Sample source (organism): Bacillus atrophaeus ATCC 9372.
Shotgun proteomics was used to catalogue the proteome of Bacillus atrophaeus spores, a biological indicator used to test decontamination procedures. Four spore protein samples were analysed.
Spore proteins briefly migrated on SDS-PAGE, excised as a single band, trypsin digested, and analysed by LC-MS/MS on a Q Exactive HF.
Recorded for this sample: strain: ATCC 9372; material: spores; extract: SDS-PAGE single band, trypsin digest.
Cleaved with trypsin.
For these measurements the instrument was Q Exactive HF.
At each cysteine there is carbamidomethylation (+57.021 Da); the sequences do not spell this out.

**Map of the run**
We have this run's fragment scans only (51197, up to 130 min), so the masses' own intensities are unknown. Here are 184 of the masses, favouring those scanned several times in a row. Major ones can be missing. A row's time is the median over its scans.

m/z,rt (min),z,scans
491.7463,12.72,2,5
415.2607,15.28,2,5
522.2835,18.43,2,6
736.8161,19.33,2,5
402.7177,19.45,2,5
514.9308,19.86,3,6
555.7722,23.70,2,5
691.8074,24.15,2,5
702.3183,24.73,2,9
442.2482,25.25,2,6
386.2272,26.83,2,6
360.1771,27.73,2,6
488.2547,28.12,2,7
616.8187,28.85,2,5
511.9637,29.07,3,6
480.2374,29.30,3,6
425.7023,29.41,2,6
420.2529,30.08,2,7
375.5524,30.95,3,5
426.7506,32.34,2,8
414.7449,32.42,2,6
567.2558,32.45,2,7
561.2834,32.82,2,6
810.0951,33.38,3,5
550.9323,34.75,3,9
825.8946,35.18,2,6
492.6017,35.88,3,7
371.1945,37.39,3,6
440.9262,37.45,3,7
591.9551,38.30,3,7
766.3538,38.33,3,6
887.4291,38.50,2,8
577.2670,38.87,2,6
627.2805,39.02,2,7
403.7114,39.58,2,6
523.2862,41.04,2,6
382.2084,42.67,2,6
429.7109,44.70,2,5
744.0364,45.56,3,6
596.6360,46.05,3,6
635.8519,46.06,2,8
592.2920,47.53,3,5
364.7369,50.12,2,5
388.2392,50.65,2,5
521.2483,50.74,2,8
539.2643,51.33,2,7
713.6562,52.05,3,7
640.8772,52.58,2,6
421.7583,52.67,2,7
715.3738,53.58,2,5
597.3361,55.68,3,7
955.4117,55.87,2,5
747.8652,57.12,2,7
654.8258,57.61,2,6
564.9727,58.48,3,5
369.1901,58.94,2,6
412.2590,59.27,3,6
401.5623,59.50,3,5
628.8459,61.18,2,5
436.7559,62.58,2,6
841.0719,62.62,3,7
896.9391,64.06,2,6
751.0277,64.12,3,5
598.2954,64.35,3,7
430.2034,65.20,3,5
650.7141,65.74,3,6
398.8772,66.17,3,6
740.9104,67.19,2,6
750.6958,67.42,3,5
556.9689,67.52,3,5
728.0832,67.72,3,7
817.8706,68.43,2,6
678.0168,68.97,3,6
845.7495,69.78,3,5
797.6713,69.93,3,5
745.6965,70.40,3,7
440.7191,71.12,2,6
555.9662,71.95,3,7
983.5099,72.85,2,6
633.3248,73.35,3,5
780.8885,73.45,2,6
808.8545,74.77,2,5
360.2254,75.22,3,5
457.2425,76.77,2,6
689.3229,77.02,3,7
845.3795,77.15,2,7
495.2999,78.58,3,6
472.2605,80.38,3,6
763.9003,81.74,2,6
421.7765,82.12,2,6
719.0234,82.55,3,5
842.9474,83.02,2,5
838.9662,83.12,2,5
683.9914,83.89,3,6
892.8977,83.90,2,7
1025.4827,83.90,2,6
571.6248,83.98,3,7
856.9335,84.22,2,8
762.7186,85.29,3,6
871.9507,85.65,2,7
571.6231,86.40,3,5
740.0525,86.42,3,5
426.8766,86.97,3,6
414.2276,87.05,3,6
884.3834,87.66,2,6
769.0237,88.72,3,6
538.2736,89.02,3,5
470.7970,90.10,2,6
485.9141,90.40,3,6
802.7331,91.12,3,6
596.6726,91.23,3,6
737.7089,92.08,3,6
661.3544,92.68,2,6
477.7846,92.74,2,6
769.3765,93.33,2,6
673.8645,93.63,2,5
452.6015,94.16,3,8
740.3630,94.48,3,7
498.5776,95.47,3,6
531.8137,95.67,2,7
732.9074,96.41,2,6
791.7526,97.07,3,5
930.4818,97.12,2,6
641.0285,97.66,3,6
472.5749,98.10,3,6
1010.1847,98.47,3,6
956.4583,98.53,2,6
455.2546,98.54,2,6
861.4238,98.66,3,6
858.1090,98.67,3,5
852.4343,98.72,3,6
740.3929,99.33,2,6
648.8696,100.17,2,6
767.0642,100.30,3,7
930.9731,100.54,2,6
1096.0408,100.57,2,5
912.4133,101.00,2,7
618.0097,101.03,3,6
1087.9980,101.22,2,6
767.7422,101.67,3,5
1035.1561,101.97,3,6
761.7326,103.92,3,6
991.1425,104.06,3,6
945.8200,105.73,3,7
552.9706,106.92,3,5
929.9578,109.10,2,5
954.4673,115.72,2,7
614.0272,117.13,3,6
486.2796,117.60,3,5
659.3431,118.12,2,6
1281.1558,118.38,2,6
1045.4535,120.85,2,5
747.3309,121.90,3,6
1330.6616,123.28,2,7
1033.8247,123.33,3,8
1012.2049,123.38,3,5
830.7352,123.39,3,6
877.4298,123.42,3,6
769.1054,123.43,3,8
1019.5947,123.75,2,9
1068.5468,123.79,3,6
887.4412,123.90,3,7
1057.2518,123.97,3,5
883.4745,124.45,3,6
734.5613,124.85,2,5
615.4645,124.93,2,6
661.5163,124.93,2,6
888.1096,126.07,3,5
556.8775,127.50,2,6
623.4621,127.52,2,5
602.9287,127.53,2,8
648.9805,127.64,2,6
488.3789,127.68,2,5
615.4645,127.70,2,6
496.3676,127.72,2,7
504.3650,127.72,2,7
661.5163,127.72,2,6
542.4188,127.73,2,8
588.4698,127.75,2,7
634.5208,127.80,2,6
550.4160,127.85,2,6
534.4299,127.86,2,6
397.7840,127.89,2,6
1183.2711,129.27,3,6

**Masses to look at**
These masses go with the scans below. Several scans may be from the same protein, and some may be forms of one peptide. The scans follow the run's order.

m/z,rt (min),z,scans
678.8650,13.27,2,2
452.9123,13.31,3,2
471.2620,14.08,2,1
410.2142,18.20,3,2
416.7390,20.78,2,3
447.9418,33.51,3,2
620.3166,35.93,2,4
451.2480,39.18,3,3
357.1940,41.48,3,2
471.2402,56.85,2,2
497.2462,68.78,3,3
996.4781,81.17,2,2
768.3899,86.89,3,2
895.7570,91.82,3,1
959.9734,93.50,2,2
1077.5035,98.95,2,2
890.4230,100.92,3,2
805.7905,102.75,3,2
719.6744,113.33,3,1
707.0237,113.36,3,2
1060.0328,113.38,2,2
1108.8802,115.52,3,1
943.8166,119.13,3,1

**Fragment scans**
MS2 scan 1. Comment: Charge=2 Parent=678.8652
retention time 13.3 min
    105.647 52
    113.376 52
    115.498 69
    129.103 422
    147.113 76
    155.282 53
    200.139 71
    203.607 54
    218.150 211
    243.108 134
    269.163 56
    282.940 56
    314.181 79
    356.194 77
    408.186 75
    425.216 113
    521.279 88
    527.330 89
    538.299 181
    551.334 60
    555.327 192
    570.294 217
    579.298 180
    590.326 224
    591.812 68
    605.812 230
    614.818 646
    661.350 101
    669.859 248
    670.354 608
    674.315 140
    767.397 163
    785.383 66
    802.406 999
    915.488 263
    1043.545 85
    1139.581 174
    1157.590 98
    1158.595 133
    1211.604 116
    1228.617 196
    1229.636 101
Possible sequences:
  KANQLPDRSEAK - 99%
Source protein: Oligopeptidase F (BATR1942_03410, A0ABM5LV82)
Fragment annotation:
y1 +K	147.113
y2 +A	218.150
y5 +RSE	590.326
y7 +PD	802.406
y8 +L	915.488
y9 +Q	1043.545
y10 +N	1157.590
y10++	579.298
y11 +A	1228.617
y11++	614.818
b2 +KA	200.139
b3 +N	314.181
b5 +QL	555.327
b7 +PD	767.397
b10 +RSE	1139.581
b10++	570.294
b11++ +A	605.812
y1-H2O	129.103
y7-NH3	785.383
y11-NH3	1211.604
b4-NH3	425.216
b5-NH3	538.299
a5	527.330
prec-H2O++	669.859
prec-NH3++	670.354
int NQ	243.108
int NQL	356.194
y10 isotope	1158.595

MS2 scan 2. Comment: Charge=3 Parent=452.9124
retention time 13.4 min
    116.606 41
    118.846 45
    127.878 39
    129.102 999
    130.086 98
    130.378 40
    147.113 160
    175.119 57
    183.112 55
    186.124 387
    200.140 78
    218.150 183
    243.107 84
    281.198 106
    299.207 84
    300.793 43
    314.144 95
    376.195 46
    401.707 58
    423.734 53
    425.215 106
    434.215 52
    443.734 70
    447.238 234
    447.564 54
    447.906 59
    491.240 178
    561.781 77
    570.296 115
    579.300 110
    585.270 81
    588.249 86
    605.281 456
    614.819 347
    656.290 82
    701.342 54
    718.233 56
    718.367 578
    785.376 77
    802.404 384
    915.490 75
Same neutral mass as scan 1, in a different charge state and at about the same time. Shared peaks include scan 1's b2, b10++, y1, y2, y7, y8, y10++ and y11++.
Possible sequences:
  KANQLPDRSEAK - 99%
Source protein: Oligopeptidase F (BATR1942_03410, A0ABM5LV82)
Fragment annotation:
y1 +K	147.113
y2 +A	218.150
y7	802.404
y7++	401.707
y8 +L	915.490
y10++ +NQ	579.300
y11++ +A	614.819
b2 +KA	200.140
b10++	570.296
y1-H2O	129.102
y1-NH3	130.086
y7-NH3	785.376
b2-NH3	183.112
b4-NH3	425.215
b10-NH3++	561.781
prec-NH3+++	447.238
int ANQ	314.144
Looks chimeric with: GKLNGGAMR, charge 2, m/z 452.24; its peaks: y1 175.119, b2 186.124, b3 299.207, y5 491.240, y6 605.281, y7 718.367

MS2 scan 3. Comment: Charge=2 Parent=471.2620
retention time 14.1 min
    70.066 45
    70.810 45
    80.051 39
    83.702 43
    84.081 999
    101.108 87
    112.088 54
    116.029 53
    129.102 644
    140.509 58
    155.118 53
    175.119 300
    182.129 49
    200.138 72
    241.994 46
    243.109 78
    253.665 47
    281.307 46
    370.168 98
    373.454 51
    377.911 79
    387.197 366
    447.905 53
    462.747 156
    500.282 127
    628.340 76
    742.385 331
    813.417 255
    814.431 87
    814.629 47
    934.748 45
Compared with scan 2, this peptide measures about 415.21 Da lighter. The peaks in common include scan 2's b2. Shifted by that mass: scan 2's y7 to 387.197 (y3 here), y8 to 500.282 (y4 here).
Possible sequences:
  KANQLPDR - 99%
Source protein: Oligopeptidase F (BATR1942_03410, A0ABM5LV82)
Fragment annotation:
y1 +R	175.119
y3 +PD	387.197
y4 +L	500.282
y5 +Q	628.340
y6 +N	742.385
y7 +A	813.417
b2 +KA	200.138
y3-NH3	370.168
b2-H2O	182.129
a1	101.108
prec-NH3++	462.747
int NQ	243.109
Imm-P	70.066
Imm-K-NH3	84.081
Imm-R-NH3	112.088

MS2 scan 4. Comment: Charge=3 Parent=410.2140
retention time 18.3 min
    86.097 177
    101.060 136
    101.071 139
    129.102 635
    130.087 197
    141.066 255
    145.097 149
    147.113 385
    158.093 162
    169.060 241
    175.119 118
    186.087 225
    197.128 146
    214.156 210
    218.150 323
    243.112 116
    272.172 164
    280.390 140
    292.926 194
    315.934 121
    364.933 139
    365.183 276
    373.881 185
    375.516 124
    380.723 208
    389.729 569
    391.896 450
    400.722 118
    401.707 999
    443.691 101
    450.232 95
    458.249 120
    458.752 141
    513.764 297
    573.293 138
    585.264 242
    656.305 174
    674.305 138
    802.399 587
Relative to scan 2, the neutral mass is about 128.10 Da lighter. Recurring here: scan 2's y1, y2, y7 and y7++.
Possible sequences:
  ANQLPDRSEAK - 99%
Source protein: Oligopeptidase F (BATR1942_03410, A0ABM5LV82)
Fragment annotation:
y1 +K	147.113
y2 +A	218.150
y7	802.399
y7++	401.707
y8++ +L	458.249
b2 +AN	186.087
y1-H2O	129.102
y1-NH3	130.087
y9-NH3++	513.764
b2-NH3	169.060
a2	158.093
int PDRSE	585.264
int PDRSEA	656.305
Imm-L/I	86.097
Imm-Q	101.071

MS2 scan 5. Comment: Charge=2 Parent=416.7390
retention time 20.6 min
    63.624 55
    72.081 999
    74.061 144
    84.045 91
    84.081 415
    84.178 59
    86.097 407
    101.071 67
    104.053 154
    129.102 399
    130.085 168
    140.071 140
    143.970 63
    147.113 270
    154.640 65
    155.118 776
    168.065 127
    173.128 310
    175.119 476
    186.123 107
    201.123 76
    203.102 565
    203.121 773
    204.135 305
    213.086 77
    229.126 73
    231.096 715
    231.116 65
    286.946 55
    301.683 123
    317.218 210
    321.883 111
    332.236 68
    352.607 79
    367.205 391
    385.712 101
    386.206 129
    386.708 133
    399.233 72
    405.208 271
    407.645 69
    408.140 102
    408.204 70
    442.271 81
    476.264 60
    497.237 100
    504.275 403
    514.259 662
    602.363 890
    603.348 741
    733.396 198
Possible sequences:
  VMERLGK - 99%
Source protein: Oligopeptidase F (BATR1942_03410, A0ABM5LV82)
Fragment annotation:
y1 +K	147.113
y2 +G	204.135
y3 +L	317.218
y5 +ER	602.363
y5++	301.683
y6 +M	733.396
y6++	367.205
b2 +VM	231.116
y1-H2O	129.102
y1-NH3	130.085
y2-H2O	186.123
a2	203.121
int ERL	399.233
Imm-V	72.081
Imm-E-H2O	84.045
Imm-K-NH3	84.081
Imm-L/I	86.097
Imm-M	104.053

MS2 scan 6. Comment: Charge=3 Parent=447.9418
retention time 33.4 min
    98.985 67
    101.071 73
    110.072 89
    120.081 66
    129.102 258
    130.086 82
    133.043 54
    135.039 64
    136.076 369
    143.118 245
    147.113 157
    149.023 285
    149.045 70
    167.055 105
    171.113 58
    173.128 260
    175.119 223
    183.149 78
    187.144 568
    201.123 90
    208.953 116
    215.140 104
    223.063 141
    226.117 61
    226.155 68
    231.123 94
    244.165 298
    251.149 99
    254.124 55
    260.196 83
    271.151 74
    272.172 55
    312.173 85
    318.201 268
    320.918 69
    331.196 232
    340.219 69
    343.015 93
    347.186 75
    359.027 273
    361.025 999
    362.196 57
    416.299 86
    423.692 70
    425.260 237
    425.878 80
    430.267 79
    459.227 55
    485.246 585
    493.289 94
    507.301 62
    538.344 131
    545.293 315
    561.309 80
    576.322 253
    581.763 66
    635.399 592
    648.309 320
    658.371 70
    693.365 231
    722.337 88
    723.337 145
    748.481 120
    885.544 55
Possible sequences:
  TINKHLPLLHR - 99%
Source protein: Oligopeptidase F (BATR1942_03410, A0ABM5LV82)
Fragment annotation:
y1 +R	175.119
y2 +H	312.173
y3 +L	425.260
y4 +L	538.344
y5 +P	635.399
y5++	318.201
y6 +L	748.481
y7 +H	885.544
b2 +TI	215.140
b5-H2O	576.322
b9-NH3++	507.301
a2	187.144
int INKH	493.289
Imm-H	110.072
Looks chimeric with: NRVDYM[+15.9949]DVSPK, charge 3, m/z 447.22; its peaks: y1 147.113, y2 244.165, b2 271.151, y3 331.196, y4 430.267, b4 485.246, y5 545.293, b5 648.309

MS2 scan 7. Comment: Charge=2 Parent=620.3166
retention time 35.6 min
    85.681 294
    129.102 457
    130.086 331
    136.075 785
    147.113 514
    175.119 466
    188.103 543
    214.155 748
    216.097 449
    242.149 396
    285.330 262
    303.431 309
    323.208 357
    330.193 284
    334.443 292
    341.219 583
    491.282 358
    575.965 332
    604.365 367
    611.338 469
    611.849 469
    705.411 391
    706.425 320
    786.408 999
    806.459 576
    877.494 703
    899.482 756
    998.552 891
Possible sequences:
  NTM[+15.9949]ATTLSGTVK - 99%
Source protein: Oligopeptidase F (BATR1942_03410, A0ABM5LV82)
Fragment annotation:
y1 +K	147.113
y5	491.282
y6 +L	604.365
y7 +T	705.411
y8 +T	806.459
y9 +A	877.494
b2 +NT	216.097
y1-H2O	129.102
y1-NH3	130.086
a2	188.103

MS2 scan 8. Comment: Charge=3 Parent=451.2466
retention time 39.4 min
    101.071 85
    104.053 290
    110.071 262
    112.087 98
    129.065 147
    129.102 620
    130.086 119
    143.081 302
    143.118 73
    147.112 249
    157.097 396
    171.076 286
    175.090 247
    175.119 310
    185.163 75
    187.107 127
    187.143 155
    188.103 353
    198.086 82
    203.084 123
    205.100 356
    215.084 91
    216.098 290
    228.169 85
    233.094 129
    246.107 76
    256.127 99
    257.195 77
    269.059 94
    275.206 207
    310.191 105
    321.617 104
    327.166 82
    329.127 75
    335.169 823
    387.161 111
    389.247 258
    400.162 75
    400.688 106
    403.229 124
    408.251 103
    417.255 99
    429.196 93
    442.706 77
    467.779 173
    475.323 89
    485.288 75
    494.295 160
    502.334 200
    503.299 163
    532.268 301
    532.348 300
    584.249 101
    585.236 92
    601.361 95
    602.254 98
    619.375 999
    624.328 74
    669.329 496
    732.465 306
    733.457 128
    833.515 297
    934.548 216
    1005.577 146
Possible sequences:
  NTMATTLSGTVKK - 99%
Source protein: Oligopeptidase F (BATR1942_03410, A0ABM5LV82)
Fragment annotation:
y1 +K	147.112
y2 +K	275.206
y4 +TV	475.323
y5 +G	532.348
y6 +S	619.375
y6++	310.191
y7 +L	732.465
y8 +T	833.515
y8++	417.255
y9 +T	934.548
y9++	467.779
y10 +A	1005.577
y10++	503.299
b2 +NT	216.098
y1-H2O	129.102
y1-NH3	130.086
y2-H2O	257.195
y6-H2O	601.361
y8-H2O++	408.251
y10-H2O++	494.295
b2-H2O	198.086
b3-H2O	329.127
b4-H2O	400.162
b6-H2O	602.254
a2	188.103
int MA-CO	175.090
int MA	203.084
int TM-CO	205.100
int TM-H2O	215.084
int VK	228.169
int TM	233.094
int SGT	246.107
Imm-M	104.053

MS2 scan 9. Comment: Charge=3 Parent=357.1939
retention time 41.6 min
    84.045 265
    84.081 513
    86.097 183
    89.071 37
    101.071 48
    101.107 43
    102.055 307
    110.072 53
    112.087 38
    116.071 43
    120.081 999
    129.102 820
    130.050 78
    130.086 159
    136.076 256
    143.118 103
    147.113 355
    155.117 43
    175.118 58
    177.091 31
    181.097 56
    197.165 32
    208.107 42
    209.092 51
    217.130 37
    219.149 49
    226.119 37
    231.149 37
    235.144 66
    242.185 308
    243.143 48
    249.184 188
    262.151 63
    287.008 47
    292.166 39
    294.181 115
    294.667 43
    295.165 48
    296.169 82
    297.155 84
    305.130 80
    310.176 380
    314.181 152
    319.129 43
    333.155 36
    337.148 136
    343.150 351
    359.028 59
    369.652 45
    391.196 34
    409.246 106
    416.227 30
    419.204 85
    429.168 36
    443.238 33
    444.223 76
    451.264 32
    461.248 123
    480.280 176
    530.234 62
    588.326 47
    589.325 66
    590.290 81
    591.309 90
Possible sequences:
  KNAFEAVYK - 99%
Source protein: Oligopeptidase F (BATR1942_03410, A0ABM5LV82)
Fragment annotation:
y1 +K	147.113
y2 +Y	310.176
y3 +V	409.246
y4 +A	480.280
b2 +KN	243.143
b3 +A	314.181
b4 +F	461.248
b5 +E	590.290
y1-H2O	129.102
y1-NH3	130.086
y2-H2O	292.166
y5-H2O	591.309
b2-NH3	226.119
b3-H2O	296.169
b3-NH3	297.155
b4-H2O	443.238
b4-NH3	444.223
a1	101.107
int NAF	333.155
Imm-E-H2O	84.045
Imm-K-NH3	84.081
Imm-E	102.055
Imm-F	120.081
Imm-Y	136.076

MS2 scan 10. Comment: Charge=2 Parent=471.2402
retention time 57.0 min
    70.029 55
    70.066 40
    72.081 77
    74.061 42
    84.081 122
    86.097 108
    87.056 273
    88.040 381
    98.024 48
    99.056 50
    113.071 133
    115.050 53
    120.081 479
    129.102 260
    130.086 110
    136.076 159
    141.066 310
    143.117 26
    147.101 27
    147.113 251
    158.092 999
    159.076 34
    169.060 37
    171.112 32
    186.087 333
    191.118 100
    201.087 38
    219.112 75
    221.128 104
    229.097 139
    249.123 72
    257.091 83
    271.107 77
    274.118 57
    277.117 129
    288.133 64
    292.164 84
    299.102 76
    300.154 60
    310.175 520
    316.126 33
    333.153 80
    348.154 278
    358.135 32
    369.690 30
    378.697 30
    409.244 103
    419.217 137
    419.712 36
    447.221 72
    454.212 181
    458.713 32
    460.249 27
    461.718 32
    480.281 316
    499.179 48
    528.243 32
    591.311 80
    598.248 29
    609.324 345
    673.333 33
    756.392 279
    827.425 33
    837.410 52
Compared with scan 9, this peptide measures about 128.09 Da lighter. Shared peaks include that scan's y1, y2, y3 and y4. Moved by the same mass: scan 9's b3 to 186.087 (b2 here), b4 to 333.153 (b3 here).
Possible sequences:
  NAFEAVYK - 99%
Source protein: Oligopeptidase F (BATR1942_03410, A0ABM5LV82)
Fragment annotation:
y1 +K	147.113
y2 +Y	310.175
y3 +V	409.244
y4 +A	480.281
y5 +E	609.324
y6 +F	756.392
y6++	378.697
y7 +A	827.425
b2 +NA	186.087
b3 +F	333.153
y1-H2O	129.102
y1-NH3	130.086
y2-H2O	292.164
y5-H2O	591.311
y6-H2O++	369.690
b2-NH3	169.060
b3-NH3	316.126
a1	87.056
a2	158.092
int AV-CO	143.117
int AV	171.112
int AF-CO	191.118
int EA	201.087
int AF	219.112
int FE-CO	249.123
int FE	277.117
int EAV	300.154
int AFE	348.154
int FEAV	447.221
Imm-V	72.081
Imm-K-NH3	84.081
Imm-F	120.081
Imm-Y	136.076

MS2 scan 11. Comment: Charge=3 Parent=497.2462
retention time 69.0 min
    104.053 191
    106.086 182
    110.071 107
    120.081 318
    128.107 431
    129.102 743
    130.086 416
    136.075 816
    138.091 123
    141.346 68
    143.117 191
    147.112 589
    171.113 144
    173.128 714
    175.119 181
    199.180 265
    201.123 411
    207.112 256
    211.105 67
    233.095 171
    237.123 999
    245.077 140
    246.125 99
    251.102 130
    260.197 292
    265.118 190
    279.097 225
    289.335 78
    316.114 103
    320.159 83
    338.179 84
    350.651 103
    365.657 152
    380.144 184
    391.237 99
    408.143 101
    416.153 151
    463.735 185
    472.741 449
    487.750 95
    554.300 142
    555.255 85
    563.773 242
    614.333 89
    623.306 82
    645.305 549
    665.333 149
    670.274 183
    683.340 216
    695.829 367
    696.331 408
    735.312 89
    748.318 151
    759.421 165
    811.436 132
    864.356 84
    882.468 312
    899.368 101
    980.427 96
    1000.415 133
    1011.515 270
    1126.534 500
Possible sequences:
  VTYDEAKEYMLK - 99%
Source protein: Oligopeptidase F (BATR1942_03410, A0ABM5LV82)
Fragment annotation:
y1 +K	147.112
y2 +L	260.197
y3 +M	391.237
y4 +Y	554.300
y5 +E	683.340
y6 +K	811.436
y7 +A	882.468
y8 +E	1011.515
y9 +D	1126.534
y9++	563.773
y10++ +Y	645.305
y11++ +T	695.829
b2 +VT	201.123
y1-H2O	129.102
y1-NH3	130.086
y5-H2O	665.333
y9-NH3++	555.255
a2	173.128
int TY-CO	237.123
int DE	245.077
int YD-CO	251.102
int TY	265.118
int YD	279.097
int DEA	316.114
int TYD	380.144
Imm-M	104.053
Imm-Y	136.075
y11++ isotope	696.331

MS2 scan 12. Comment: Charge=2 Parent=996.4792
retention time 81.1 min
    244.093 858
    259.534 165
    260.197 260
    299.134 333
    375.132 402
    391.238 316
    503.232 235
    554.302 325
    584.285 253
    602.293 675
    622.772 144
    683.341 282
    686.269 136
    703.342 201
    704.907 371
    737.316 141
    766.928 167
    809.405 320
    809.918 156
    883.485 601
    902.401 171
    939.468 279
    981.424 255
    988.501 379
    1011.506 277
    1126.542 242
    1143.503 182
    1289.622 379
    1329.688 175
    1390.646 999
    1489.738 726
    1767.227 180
Relative to scan 11, the neutral mass is about 502.23 Da heavier. Shared peaks include scan 11's y2, y3, y4, y5, y8 and y9. Shifted by that mass: scan 11's b2 to 703.342 (b7 here).
Possible sequences:
  DAGMKVTYDEAKEYMLK - 99%
Source protein: Oligopeptidase F (BATR1942_03410, A0ABM5LV82)
Fragment annotation:
y2 +LK	260.197
y3 +M	391.238
y4 +Y	554.302
y5 +E	683.341
y8 +EAK	1011.506
y9 +D	1126.542
y10 +Y	1289.622
y11 +T	1390.646
y12 +V	1489.738
y13++ +K	809.405
b3 +DAG	244.093
b4 +M	375.132
b5 +K	503.232
b6 +V	602.293
b7 +T	703.342
b9 +YD	981.424
b6-H2O	584.285

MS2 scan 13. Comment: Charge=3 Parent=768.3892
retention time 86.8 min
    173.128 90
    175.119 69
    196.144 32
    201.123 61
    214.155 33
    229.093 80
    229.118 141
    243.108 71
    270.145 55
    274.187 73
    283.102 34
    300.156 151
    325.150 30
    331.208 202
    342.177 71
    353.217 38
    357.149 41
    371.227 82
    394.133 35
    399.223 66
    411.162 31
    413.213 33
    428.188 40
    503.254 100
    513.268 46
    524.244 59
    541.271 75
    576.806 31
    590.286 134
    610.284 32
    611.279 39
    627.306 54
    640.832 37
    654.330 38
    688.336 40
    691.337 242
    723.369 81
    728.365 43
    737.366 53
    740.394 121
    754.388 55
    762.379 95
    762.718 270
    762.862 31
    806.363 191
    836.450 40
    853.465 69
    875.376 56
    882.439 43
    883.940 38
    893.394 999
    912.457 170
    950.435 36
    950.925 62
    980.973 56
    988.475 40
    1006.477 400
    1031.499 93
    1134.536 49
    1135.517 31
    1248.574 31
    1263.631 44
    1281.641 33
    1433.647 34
Possible sequences:
  QITHGNFINFLESENREVR - 90%
Source protein: Oligopeptidase F (BATR1942_03410, A0ABM5LV82)
Fragment annotation:
y1 +R	175.119
y2 +V	274.187
y14++	883.940
y15++ +G	912.457
y16++ +H	980.973
y17++ +T	1031.499
b9++	513.268
y11-NH3++	688.336
b17-H2O++	1006.477
a2	214.155
prec-H2O+++	762.379
prec-NH3+++	762.718

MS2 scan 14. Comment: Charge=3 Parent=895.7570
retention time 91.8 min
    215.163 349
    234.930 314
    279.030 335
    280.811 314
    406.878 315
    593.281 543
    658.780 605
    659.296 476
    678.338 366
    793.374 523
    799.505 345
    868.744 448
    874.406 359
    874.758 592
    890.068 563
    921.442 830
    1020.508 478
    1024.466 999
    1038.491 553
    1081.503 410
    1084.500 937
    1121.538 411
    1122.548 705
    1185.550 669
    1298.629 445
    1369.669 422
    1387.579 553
Possible sequences:
  GTLDHSADNLYEALTYQDKVM[+15.9949]ER - 90%
Source protein: Oligopeptidase F (BATR1942_03410, A0ABM5LV82)
Fragment annotation:
y6	793.374
y7 +Q	921.442
y8 +Y	1084.500
y9 +T	1185.550
y9++	593.281
y10 +L	1298.629
y11 +A	1369.669
y18++	1081.503
b10	1024.466
b12++ +YE	658.780
y8-CH4SO	1020.508
prec-NH3+++	890.068

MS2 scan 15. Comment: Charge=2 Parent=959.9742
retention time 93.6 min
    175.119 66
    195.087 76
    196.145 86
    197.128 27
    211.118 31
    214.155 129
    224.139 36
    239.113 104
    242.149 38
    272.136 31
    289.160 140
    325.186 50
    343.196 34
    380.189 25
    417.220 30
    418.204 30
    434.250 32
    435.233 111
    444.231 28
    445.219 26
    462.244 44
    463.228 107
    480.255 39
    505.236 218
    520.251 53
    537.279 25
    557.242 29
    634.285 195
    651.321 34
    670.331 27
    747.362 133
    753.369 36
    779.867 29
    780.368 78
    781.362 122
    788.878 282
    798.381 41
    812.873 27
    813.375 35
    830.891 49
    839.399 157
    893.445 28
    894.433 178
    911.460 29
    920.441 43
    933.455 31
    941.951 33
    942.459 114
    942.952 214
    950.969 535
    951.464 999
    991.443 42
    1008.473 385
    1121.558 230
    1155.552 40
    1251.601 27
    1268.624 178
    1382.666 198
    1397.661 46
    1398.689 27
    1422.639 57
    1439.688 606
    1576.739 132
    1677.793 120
Against scan 13, this peptide measures about 384.21 Da lighter. The peaks in common include scan 13's y1. Shifted by that mass, divided by the ion's charge: scan 13's y16++ to 788.878 (y13++ here), y17++ to 839.399 (y14++ here).
Possible sequences:
  QITHGNFINFLESENR - 99%
Source protein: Oligopeptidase F (BATR1942_03410, A0ABM5LV82)
Fragment annotation:
y1 +R	175.119
y2 +N	289.160
y3 +E	418.204
y4 +S	505.236
y6 +LE	747.362
y7 +F	894.433
y8 +N	1008.473
y9 +I	1121.558
y10 +F	1268.624
y11 +N	1382.666
y12 +G	1439.688
y13 +H	1576.739
y13++	788.878
y14 +T	1677.793
y14++	839.399
b2 +QI	242.149
b3 +T	343.196
b4 +H	480.255
b5 +G	537.279
b6 +N	651.321
b7 +F	798.381
y2-NH3	272.136
y8-NH3	991.443
y10-NH3	1251.601
y13-H2O++	779.867
y14-NH3++	830.891
b2-H2O	224.139
b3-H2O	325.186
b4-H2O	462.244
b4-NH3	463.228
b5-NH3	520.251
b7-NH3	781.362
b10-NH3	1155.552
a2	214.155
prec-H2O++	950.969
prec-NH3++	951.464
int HG	195.087
int TH-CO	211.118
int TH	239.113

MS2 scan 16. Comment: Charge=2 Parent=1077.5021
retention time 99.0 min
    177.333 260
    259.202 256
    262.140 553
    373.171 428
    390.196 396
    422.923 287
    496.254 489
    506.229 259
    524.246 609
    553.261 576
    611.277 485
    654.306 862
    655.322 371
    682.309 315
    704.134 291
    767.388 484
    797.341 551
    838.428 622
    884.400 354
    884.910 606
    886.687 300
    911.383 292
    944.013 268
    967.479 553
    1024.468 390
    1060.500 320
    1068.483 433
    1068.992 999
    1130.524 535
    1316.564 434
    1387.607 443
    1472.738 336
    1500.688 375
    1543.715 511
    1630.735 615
Relative to scan 14, the neutral mass is about 531.26 Da lighter. The peaks in common include scan 14's b10. Shifted by that mass: scan 14's y9 to 654.306 (y5 here), y11 to 838.428 (y7 here).
Possible sequences:
  GTLDHSADNLYEALTYQDK - 99%
Source protein: Oligopeptidase F (BATR1942_03410, A0ABM5LV82)
Fragment annotation:
y2 +DK	262.140
y3 +Q	390.196
y4 +Y	553.261
y5 +T	654.306
y6 +L	767.388
y7 +A	838.428
y8 +E	967.479
y9 +Y	1130.524
y13	1543.715
y14 +S	1630.735
y15++ +H	884.400
b5	524.246
b6 +S	611.277
b7 +A	682.309
b8 +D	797.341
b9 +N	911.383
b10 +L	1024.468
b12 +YE	1316.564
b13 +A	1387.607
b14 +L	1500.688
y3-NH3	373.171
b5-H2O	506.229
prec-H2O++	1068.483
prec-NH3++	1068.992

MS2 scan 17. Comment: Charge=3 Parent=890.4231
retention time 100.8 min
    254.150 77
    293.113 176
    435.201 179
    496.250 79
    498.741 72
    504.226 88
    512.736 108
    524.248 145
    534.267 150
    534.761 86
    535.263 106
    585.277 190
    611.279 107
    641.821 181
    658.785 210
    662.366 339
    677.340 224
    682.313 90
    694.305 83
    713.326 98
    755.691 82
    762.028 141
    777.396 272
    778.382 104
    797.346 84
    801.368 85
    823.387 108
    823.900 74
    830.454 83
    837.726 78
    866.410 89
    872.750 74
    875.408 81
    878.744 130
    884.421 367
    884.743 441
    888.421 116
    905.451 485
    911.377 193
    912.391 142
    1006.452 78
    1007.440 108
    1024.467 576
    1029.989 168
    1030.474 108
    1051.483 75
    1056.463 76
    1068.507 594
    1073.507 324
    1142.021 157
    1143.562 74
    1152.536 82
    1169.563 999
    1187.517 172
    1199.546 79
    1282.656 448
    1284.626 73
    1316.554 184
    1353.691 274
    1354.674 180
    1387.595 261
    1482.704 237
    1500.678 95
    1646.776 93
Relative to scan 14, this peptide measures about 16.00 Da lighter. The peaks in common include scan 14's b10 and b12++. Moved by the same mass, divided by the ion's charge: scan 14's y7 to 905.451, y8 to 1068.507, y9 to 1169.563, y9++ to 585.277, y11 to 1353.691.
Possible sequences:
  GTLDHSADNLYEALTYQDKVMER - 99%
Source protein: Oligopeptidase F (BATR1942_03410, A0ABM5LV82)
Fragment annotation:
y3 +MER	435.201
y4 +V	534.267
y5 +K	662.366
y6 +D	777.396
y7 +Q	905.451
y8 +Y	1068.507
y8++	534.761
y9 +T	1169.563
y9++	585.277
y10 +L	1282.656
y10++	641.821
y11 +A	1353.691
y11++	677.340
y12 +E	1482.704
y13++ +Y	823.387
y17++	1029.989
y18++ +S	1073.507
y19++ +H	1142.021
y20++ +D	1199.546
y21+++ +L	837.726
b5	524.248
b6 +S	611.279
b7 +A	682.313
b8 +D	797.346
b9 +N	911.377
b10 +L	1024.467
b10++	512.736
b11 +Y	1187.517
b12 +E	1316.554
b12++	658.785
b13 +A	1387.595
b13++	694.305
b14 +L	1500.678
b15++ +T	801.368
y7-NH3	888.421
y8-NH3	1051.483
y9-NH3	1152.536
b3-H2O	254.150
b10-H2O	1006.452
b10-NH3	1007.440
b10-NH3++	504.226
a5	496.250
prec-H2O+++	884.421
prec-NH3+++	884.743
int YE	293.113
y8++ isotope	535.263

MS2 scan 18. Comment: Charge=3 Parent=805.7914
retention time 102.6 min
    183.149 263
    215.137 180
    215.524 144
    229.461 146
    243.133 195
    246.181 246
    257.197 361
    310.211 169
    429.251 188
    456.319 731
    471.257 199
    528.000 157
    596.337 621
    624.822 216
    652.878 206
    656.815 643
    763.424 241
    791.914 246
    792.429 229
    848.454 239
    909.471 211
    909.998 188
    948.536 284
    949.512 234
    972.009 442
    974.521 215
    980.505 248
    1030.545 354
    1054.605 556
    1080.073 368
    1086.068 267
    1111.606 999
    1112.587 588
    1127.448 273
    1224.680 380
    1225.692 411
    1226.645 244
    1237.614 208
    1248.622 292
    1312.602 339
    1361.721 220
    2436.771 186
Possible sequences:
  KKVLELDEVHIYDLYTPLVK - 99%
Source protein: Oligopeptidase F (BATR1942_03410, A0ABM5LV82)
Fragment annotation:
y2 +VK	246.181
y4 +PL	456.319
y8	948.536
y9 +Y	1111.606
y10 +I	1224.680
y11 +H	1361.721
y15++	909.471
y17++ +LE	1030.545
y18++ +V	1080.073
b2 +KK	257.197
b9	1054.605
b10++ +H	596.337
b11++ +I	652.878
b13++ +YD	791.914
b14++ +L	848.454
b16++ +YT	980.505
b16-NH3++	972.009
int LE-CO	215.137
int LE	243.133
int PLV	310.211
y10 isotope	1225.692

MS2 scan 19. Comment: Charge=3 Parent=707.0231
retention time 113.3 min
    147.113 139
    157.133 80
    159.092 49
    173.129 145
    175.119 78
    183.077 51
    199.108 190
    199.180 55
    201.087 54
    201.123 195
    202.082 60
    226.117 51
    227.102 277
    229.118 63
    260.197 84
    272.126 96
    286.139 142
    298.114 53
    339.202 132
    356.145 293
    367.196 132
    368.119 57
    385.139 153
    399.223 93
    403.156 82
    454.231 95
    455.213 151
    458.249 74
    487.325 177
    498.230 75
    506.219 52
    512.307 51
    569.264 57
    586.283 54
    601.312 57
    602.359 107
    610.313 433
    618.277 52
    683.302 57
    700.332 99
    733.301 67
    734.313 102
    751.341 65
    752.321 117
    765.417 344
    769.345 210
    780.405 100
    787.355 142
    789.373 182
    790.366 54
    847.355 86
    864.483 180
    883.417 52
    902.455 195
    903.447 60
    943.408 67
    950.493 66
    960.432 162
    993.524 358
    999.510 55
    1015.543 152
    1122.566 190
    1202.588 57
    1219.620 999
Possible sequences:
  EAALSNNSIPEEVYDNLIK - 99%
Source protein: Oligopeptidase F (BATR1942_03410, A0ABM5LV82)
Fragment annotation:
y1 +K	147.113
y2 +I	260.197
y4 +NL	487.325
y6 +YD	765.417
y7 +V	864.483
y8 +E	993.524
y9 +E	1122.566
y10 +P	1219.620
y10++	610.313
b2 +EA	201.087
b3 +A	272.126
b6 +LSN	586.283
b7 +N	700.332
b8 +S	787.355
y10-NH3	1202.588
y10-H2O++	601.312
b2-H2O	183.077
b4-H2O	367.196
b5-H2O	454.231
b7-NH3	683.302
b8-H2O	769.345
b9-NH3	883.417
int LS-CO	173.129
int PE-CO	199.108
int LS	201.123
int SN	202.082
int PE	227.102
int EV	229.118
int PEE	356.145
int SNNS	403.156
int PEEV	455.213
int PEEVY	618.277
int PEEVYD	733.301

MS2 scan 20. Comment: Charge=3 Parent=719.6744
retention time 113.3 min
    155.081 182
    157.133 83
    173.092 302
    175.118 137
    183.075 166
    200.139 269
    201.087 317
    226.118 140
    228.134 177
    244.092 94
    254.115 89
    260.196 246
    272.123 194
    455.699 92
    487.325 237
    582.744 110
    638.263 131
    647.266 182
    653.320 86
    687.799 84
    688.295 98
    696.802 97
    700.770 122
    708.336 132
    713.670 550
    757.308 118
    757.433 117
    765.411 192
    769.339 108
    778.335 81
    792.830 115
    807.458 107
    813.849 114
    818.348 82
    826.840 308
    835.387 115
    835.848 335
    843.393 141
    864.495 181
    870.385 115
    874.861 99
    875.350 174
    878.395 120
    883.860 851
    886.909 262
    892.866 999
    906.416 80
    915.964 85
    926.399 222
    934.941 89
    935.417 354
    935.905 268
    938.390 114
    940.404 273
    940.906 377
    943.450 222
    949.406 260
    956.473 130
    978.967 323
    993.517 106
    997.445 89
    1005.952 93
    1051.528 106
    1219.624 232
Possible sequences: unassigned

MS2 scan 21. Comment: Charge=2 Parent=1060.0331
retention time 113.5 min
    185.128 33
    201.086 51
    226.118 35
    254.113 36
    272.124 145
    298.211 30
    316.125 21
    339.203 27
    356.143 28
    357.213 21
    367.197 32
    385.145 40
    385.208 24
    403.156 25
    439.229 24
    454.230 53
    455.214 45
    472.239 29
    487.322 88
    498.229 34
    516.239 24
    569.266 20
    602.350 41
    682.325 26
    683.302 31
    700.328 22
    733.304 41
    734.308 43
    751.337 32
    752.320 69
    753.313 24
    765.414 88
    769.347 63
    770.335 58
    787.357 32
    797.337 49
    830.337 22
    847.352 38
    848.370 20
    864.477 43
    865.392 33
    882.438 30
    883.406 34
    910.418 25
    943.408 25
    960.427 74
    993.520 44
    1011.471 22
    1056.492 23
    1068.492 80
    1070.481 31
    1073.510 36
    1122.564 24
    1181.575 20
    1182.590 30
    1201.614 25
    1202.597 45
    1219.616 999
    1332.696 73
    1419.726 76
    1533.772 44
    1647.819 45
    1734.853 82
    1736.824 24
Same neutral mass as scan 19, in a different charge state and at about the same time. Shared peaks include that scan's b7, b8, y4, y6, y7, y8, y9 and y10.
Possible sequences:
  EAALSNNSIPEEVYDNLIK - 99%
Source protein: Oligopeptidase F (BATR1942_03410, A0ABM5LV82)
Fragment annotation:
y4	487.322
y5 +D	602.350
y6 +Y	765.414
y7 +V	864.477
y8 +E	993.520
y9 +E	1122.564
y10 +P	1219.616
y11 +I	1332.696
y12 +S	1419.726
y13 +N	1533.772
y14 +N	1647.819
y15 +S	1734.853
b2 +EA	201.086
b3 +A	272.124
b4 +L	385.208
b5 +S	472.239
b7 +NN	700.328
b8 +S	787.357
y10-H2O	1201.614
y10-NH3	1202.597
b3-H2O	254.113
b4-H2O	367.197
b5-H2O	454.230
b7-NH3	683.302
b8-H2O	769.347
b8-NH3	770.335
b9-H2O	882.438
b9-NH3	883.406
a4	357.213
int AL	185.128
int SNN	316.125
int PEE	356.143
int SNNS	403.156
int PEEV	455.214
int PEEVYD	733.304

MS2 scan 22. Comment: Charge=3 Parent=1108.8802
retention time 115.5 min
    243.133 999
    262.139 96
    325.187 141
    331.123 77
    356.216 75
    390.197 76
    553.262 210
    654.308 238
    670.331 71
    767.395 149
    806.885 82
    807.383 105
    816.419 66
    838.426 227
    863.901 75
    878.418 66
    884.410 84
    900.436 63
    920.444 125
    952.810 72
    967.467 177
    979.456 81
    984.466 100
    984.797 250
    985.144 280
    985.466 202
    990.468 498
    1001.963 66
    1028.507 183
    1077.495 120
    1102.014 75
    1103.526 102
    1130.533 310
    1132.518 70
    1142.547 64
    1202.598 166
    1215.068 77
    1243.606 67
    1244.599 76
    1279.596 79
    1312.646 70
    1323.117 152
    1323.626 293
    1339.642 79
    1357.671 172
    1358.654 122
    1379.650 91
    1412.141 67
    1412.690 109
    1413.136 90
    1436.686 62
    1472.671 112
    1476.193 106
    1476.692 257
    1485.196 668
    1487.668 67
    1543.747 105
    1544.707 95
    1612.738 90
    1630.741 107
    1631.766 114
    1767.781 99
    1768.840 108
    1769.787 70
Against scan 16, the neutral mass is about 1170.63 Da heavier. The peaks in common include that scan's y5, y6, y7, y8, y9, y13, y14 and y15++.
Possible sequences:
  ELIPNLSEFKGTLDHSADNLYEALTYQDK - 99%
Source protein: Oligopeptidase F (BATR1942_03410, A0ABM5LV82)
Fragment annotation:
y2 +DK	262.139
y3 +Q	390.197
y4 +Y	553.262
y5 +T	654.308
y6 +L	767.395
y7 +A	838.426
y8 +E	967.467
y9 +Y	1130.533
y10 +L	1243.606
y11 +N	1357.671
y12 +D	1472.671
y13 +A	1543.747
y14 +S	1630.741
y15++ +H	884.410
y19++	1077.495
y21++ +FK	1215.068
y22++ +E	1279.596
y23++ +S	1323.117
y24++ +L	1379.650
y25++ +N	1436.686
y26++ +P	1485.196
y26+++	990.468
b2 +EL	243.133
b3 +I	356.216
y11-H2O	1339.642
y11-H2O++	670.331
y14-H2O	1612.738
y14-H2O++	806.885
y14-NH3++	807.383
y26-H2O++	1476.193
y26-NH3++	1476.692
int IPN	325.187
y10 isotope	1244.599
y23++ isotope	1323.626

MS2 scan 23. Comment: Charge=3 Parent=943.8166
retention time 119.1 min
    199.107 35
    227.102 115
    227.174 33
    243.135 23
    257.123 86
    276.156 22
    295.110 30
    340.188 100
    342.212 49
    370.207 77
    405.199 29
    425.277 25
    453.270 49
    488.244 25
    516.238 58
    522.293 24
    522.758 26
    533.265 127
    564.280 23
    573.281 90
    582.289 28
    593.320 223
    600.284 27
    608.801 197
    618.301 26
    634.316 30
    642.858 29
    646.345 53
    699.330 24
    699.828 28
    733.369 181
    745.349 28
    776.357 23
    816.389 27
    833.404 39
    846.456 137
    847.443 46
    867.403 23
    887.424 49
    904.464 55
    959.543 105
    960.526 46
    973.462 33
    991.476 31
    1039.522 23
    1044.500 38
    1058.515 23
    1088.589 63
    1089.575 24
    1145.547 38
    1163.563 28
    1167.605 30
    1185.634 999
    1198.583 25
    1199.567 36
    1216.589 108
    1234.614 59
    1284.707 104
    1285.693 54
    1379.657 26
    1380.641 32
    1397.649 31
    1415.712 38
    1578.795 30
Possible sequences:
  AANLYTQAASATAYM[+15.9949]VPEILSIQEEK selected as M+1 - 90%
Source protein: Oligopeptidase F (BATR1942_03410, A0ABM5LV82)
Fragment annotation:
y2 +EK	276.156
y3 +E	405.199
y5 +IQ	646.345
y6 +S	733.369
y7 +L	846.456
y8 +I	959.543
y9 +E	1088.589
y10 +P	1185.634
y10++	593.320
y11 +V	1284.707
y11++	642.858
b3 +AAN	257.123
b4 +L	370.207
b5 +Y	533.265
b6 +T	634.316
b8 +QA	833.404
b9 +A	904.464
b10 +S	991.476
b12 +AT	1163.563
b13 +A	1234.614
b14 +Y	1397.649
y10-H2O	1167.605
b5-NH3	516.238
b7-NH3	745.349
b8-NH3	816.389
b9-NH3	887.424
b10-H2O	973.462
b11-H2O	1044.500
b12-H2O	1145.547
b13-H2O	1216.589
b14-H2O	1379.657
b14-NH3	1380.641
a4	342.212
int PE-CO	199.107
int PE	227.102
int IL	227.174
int EI	243.135
int PEI	340.188
int PEIL	453.270

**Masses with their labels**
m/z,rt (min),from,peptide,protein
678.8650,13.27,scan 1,KANQLPDRSEAK,Oligopeptidase F (A0ABM5LV82)
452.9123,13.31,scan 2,KANQLPDRSEAK,Oligopeptidase F (A0ABM5LV82)
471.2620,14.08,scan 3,KANQLPDR,Oligopeptidase F (A0ABM5LV82)
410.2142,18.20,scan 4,ANQLPDRSEAK,Oligopeptidase F (A0ABM5LV82)
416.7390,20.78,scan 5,VMERLGK,Oligopeptidase F (A0ABM5LV82)
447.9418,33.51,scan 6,TINKHLPLLHR,Oligopeptidase F (A0ABM5LV82)
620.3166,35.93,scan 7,NTM[+15.9949]ATTLSGTVK,Oligopeptidase F (A0ABM5LV82)
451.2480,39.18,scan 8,NTMATTLSGTVKK,Oligopeptidase F (A0ABM5LV82)
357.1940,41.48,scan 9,KNAFEAVYK,Oligopeptidase F (A0ABM5LV82)
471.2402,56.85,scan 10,NAFEAVYK,Oligopeptidase F (A0ABM5LV82)
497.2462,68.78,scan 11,VTYDEAKEYMLK,Oligopeptidase F (A0ABM5LV82)
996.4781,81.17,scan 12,DAGMKVTYDEAKEYMLK,Oligopeptidase F (A0ABM5LV82)
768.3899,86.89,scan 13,QITHGNFINFLESENREVR,Oligopeptidase F (A0ABM5LV82)
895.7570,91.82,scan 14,GTLDHSADNLYEALTYQDKVM[+15.9949]ER,Oligopeptidase F (A0ABM5LV82)
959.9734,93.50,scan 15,QITHGNFINFLESENR,Oligopeptidase F (A0ABM5LV82)
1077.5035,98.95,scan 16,GTLDHSADNLYEALTYQDK,Oligopeptidase F (A0ABM5LV82)
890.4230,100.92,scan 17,GTLDHSADNLYEALTYQDKVMER,Oligopeptidase F (A0ABM5LV82)
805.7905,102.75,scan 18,KKVLELDEVHIYDLYTPLVK,Oligopeptidase F (A0ABM5LV82)
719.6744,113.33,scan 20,unknown,-
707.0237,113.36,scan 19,EAALSNNSIPEEVYDNLIK,Oligopeptidase F (A0ABM5LV82)
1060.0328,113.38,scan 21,EAALSNNSIPEEVYDNLIK,Oligopeptidase F (A0ABM5LV82)
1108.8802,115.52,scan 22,ELIPNLSEFKGTLDHSADNLYEALTYQDK,Oligopeptidase F (A0ABM5LV82)
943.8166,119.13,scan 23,AANLYTQAASATAYM[+15.9949]VPEILSIQEEK selected as M+1,Oligopeptidase F (A0ABM5LV82)

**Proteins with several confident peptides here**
- Scans 1, 2, 3, 4, 5, 6, 7, 8, 9, 10, 11, 12, 13, 14, 15, 16, 17, 18, 19, 21, 22 and 23: 19 peptides of Oligopeptidase F (BATR1942_03410, A0ABM5LV82). These scans cover residues 67-78, 104-139, 164-189, 262-289, 296-308, 323-352 and 358-394 of its 670 residues.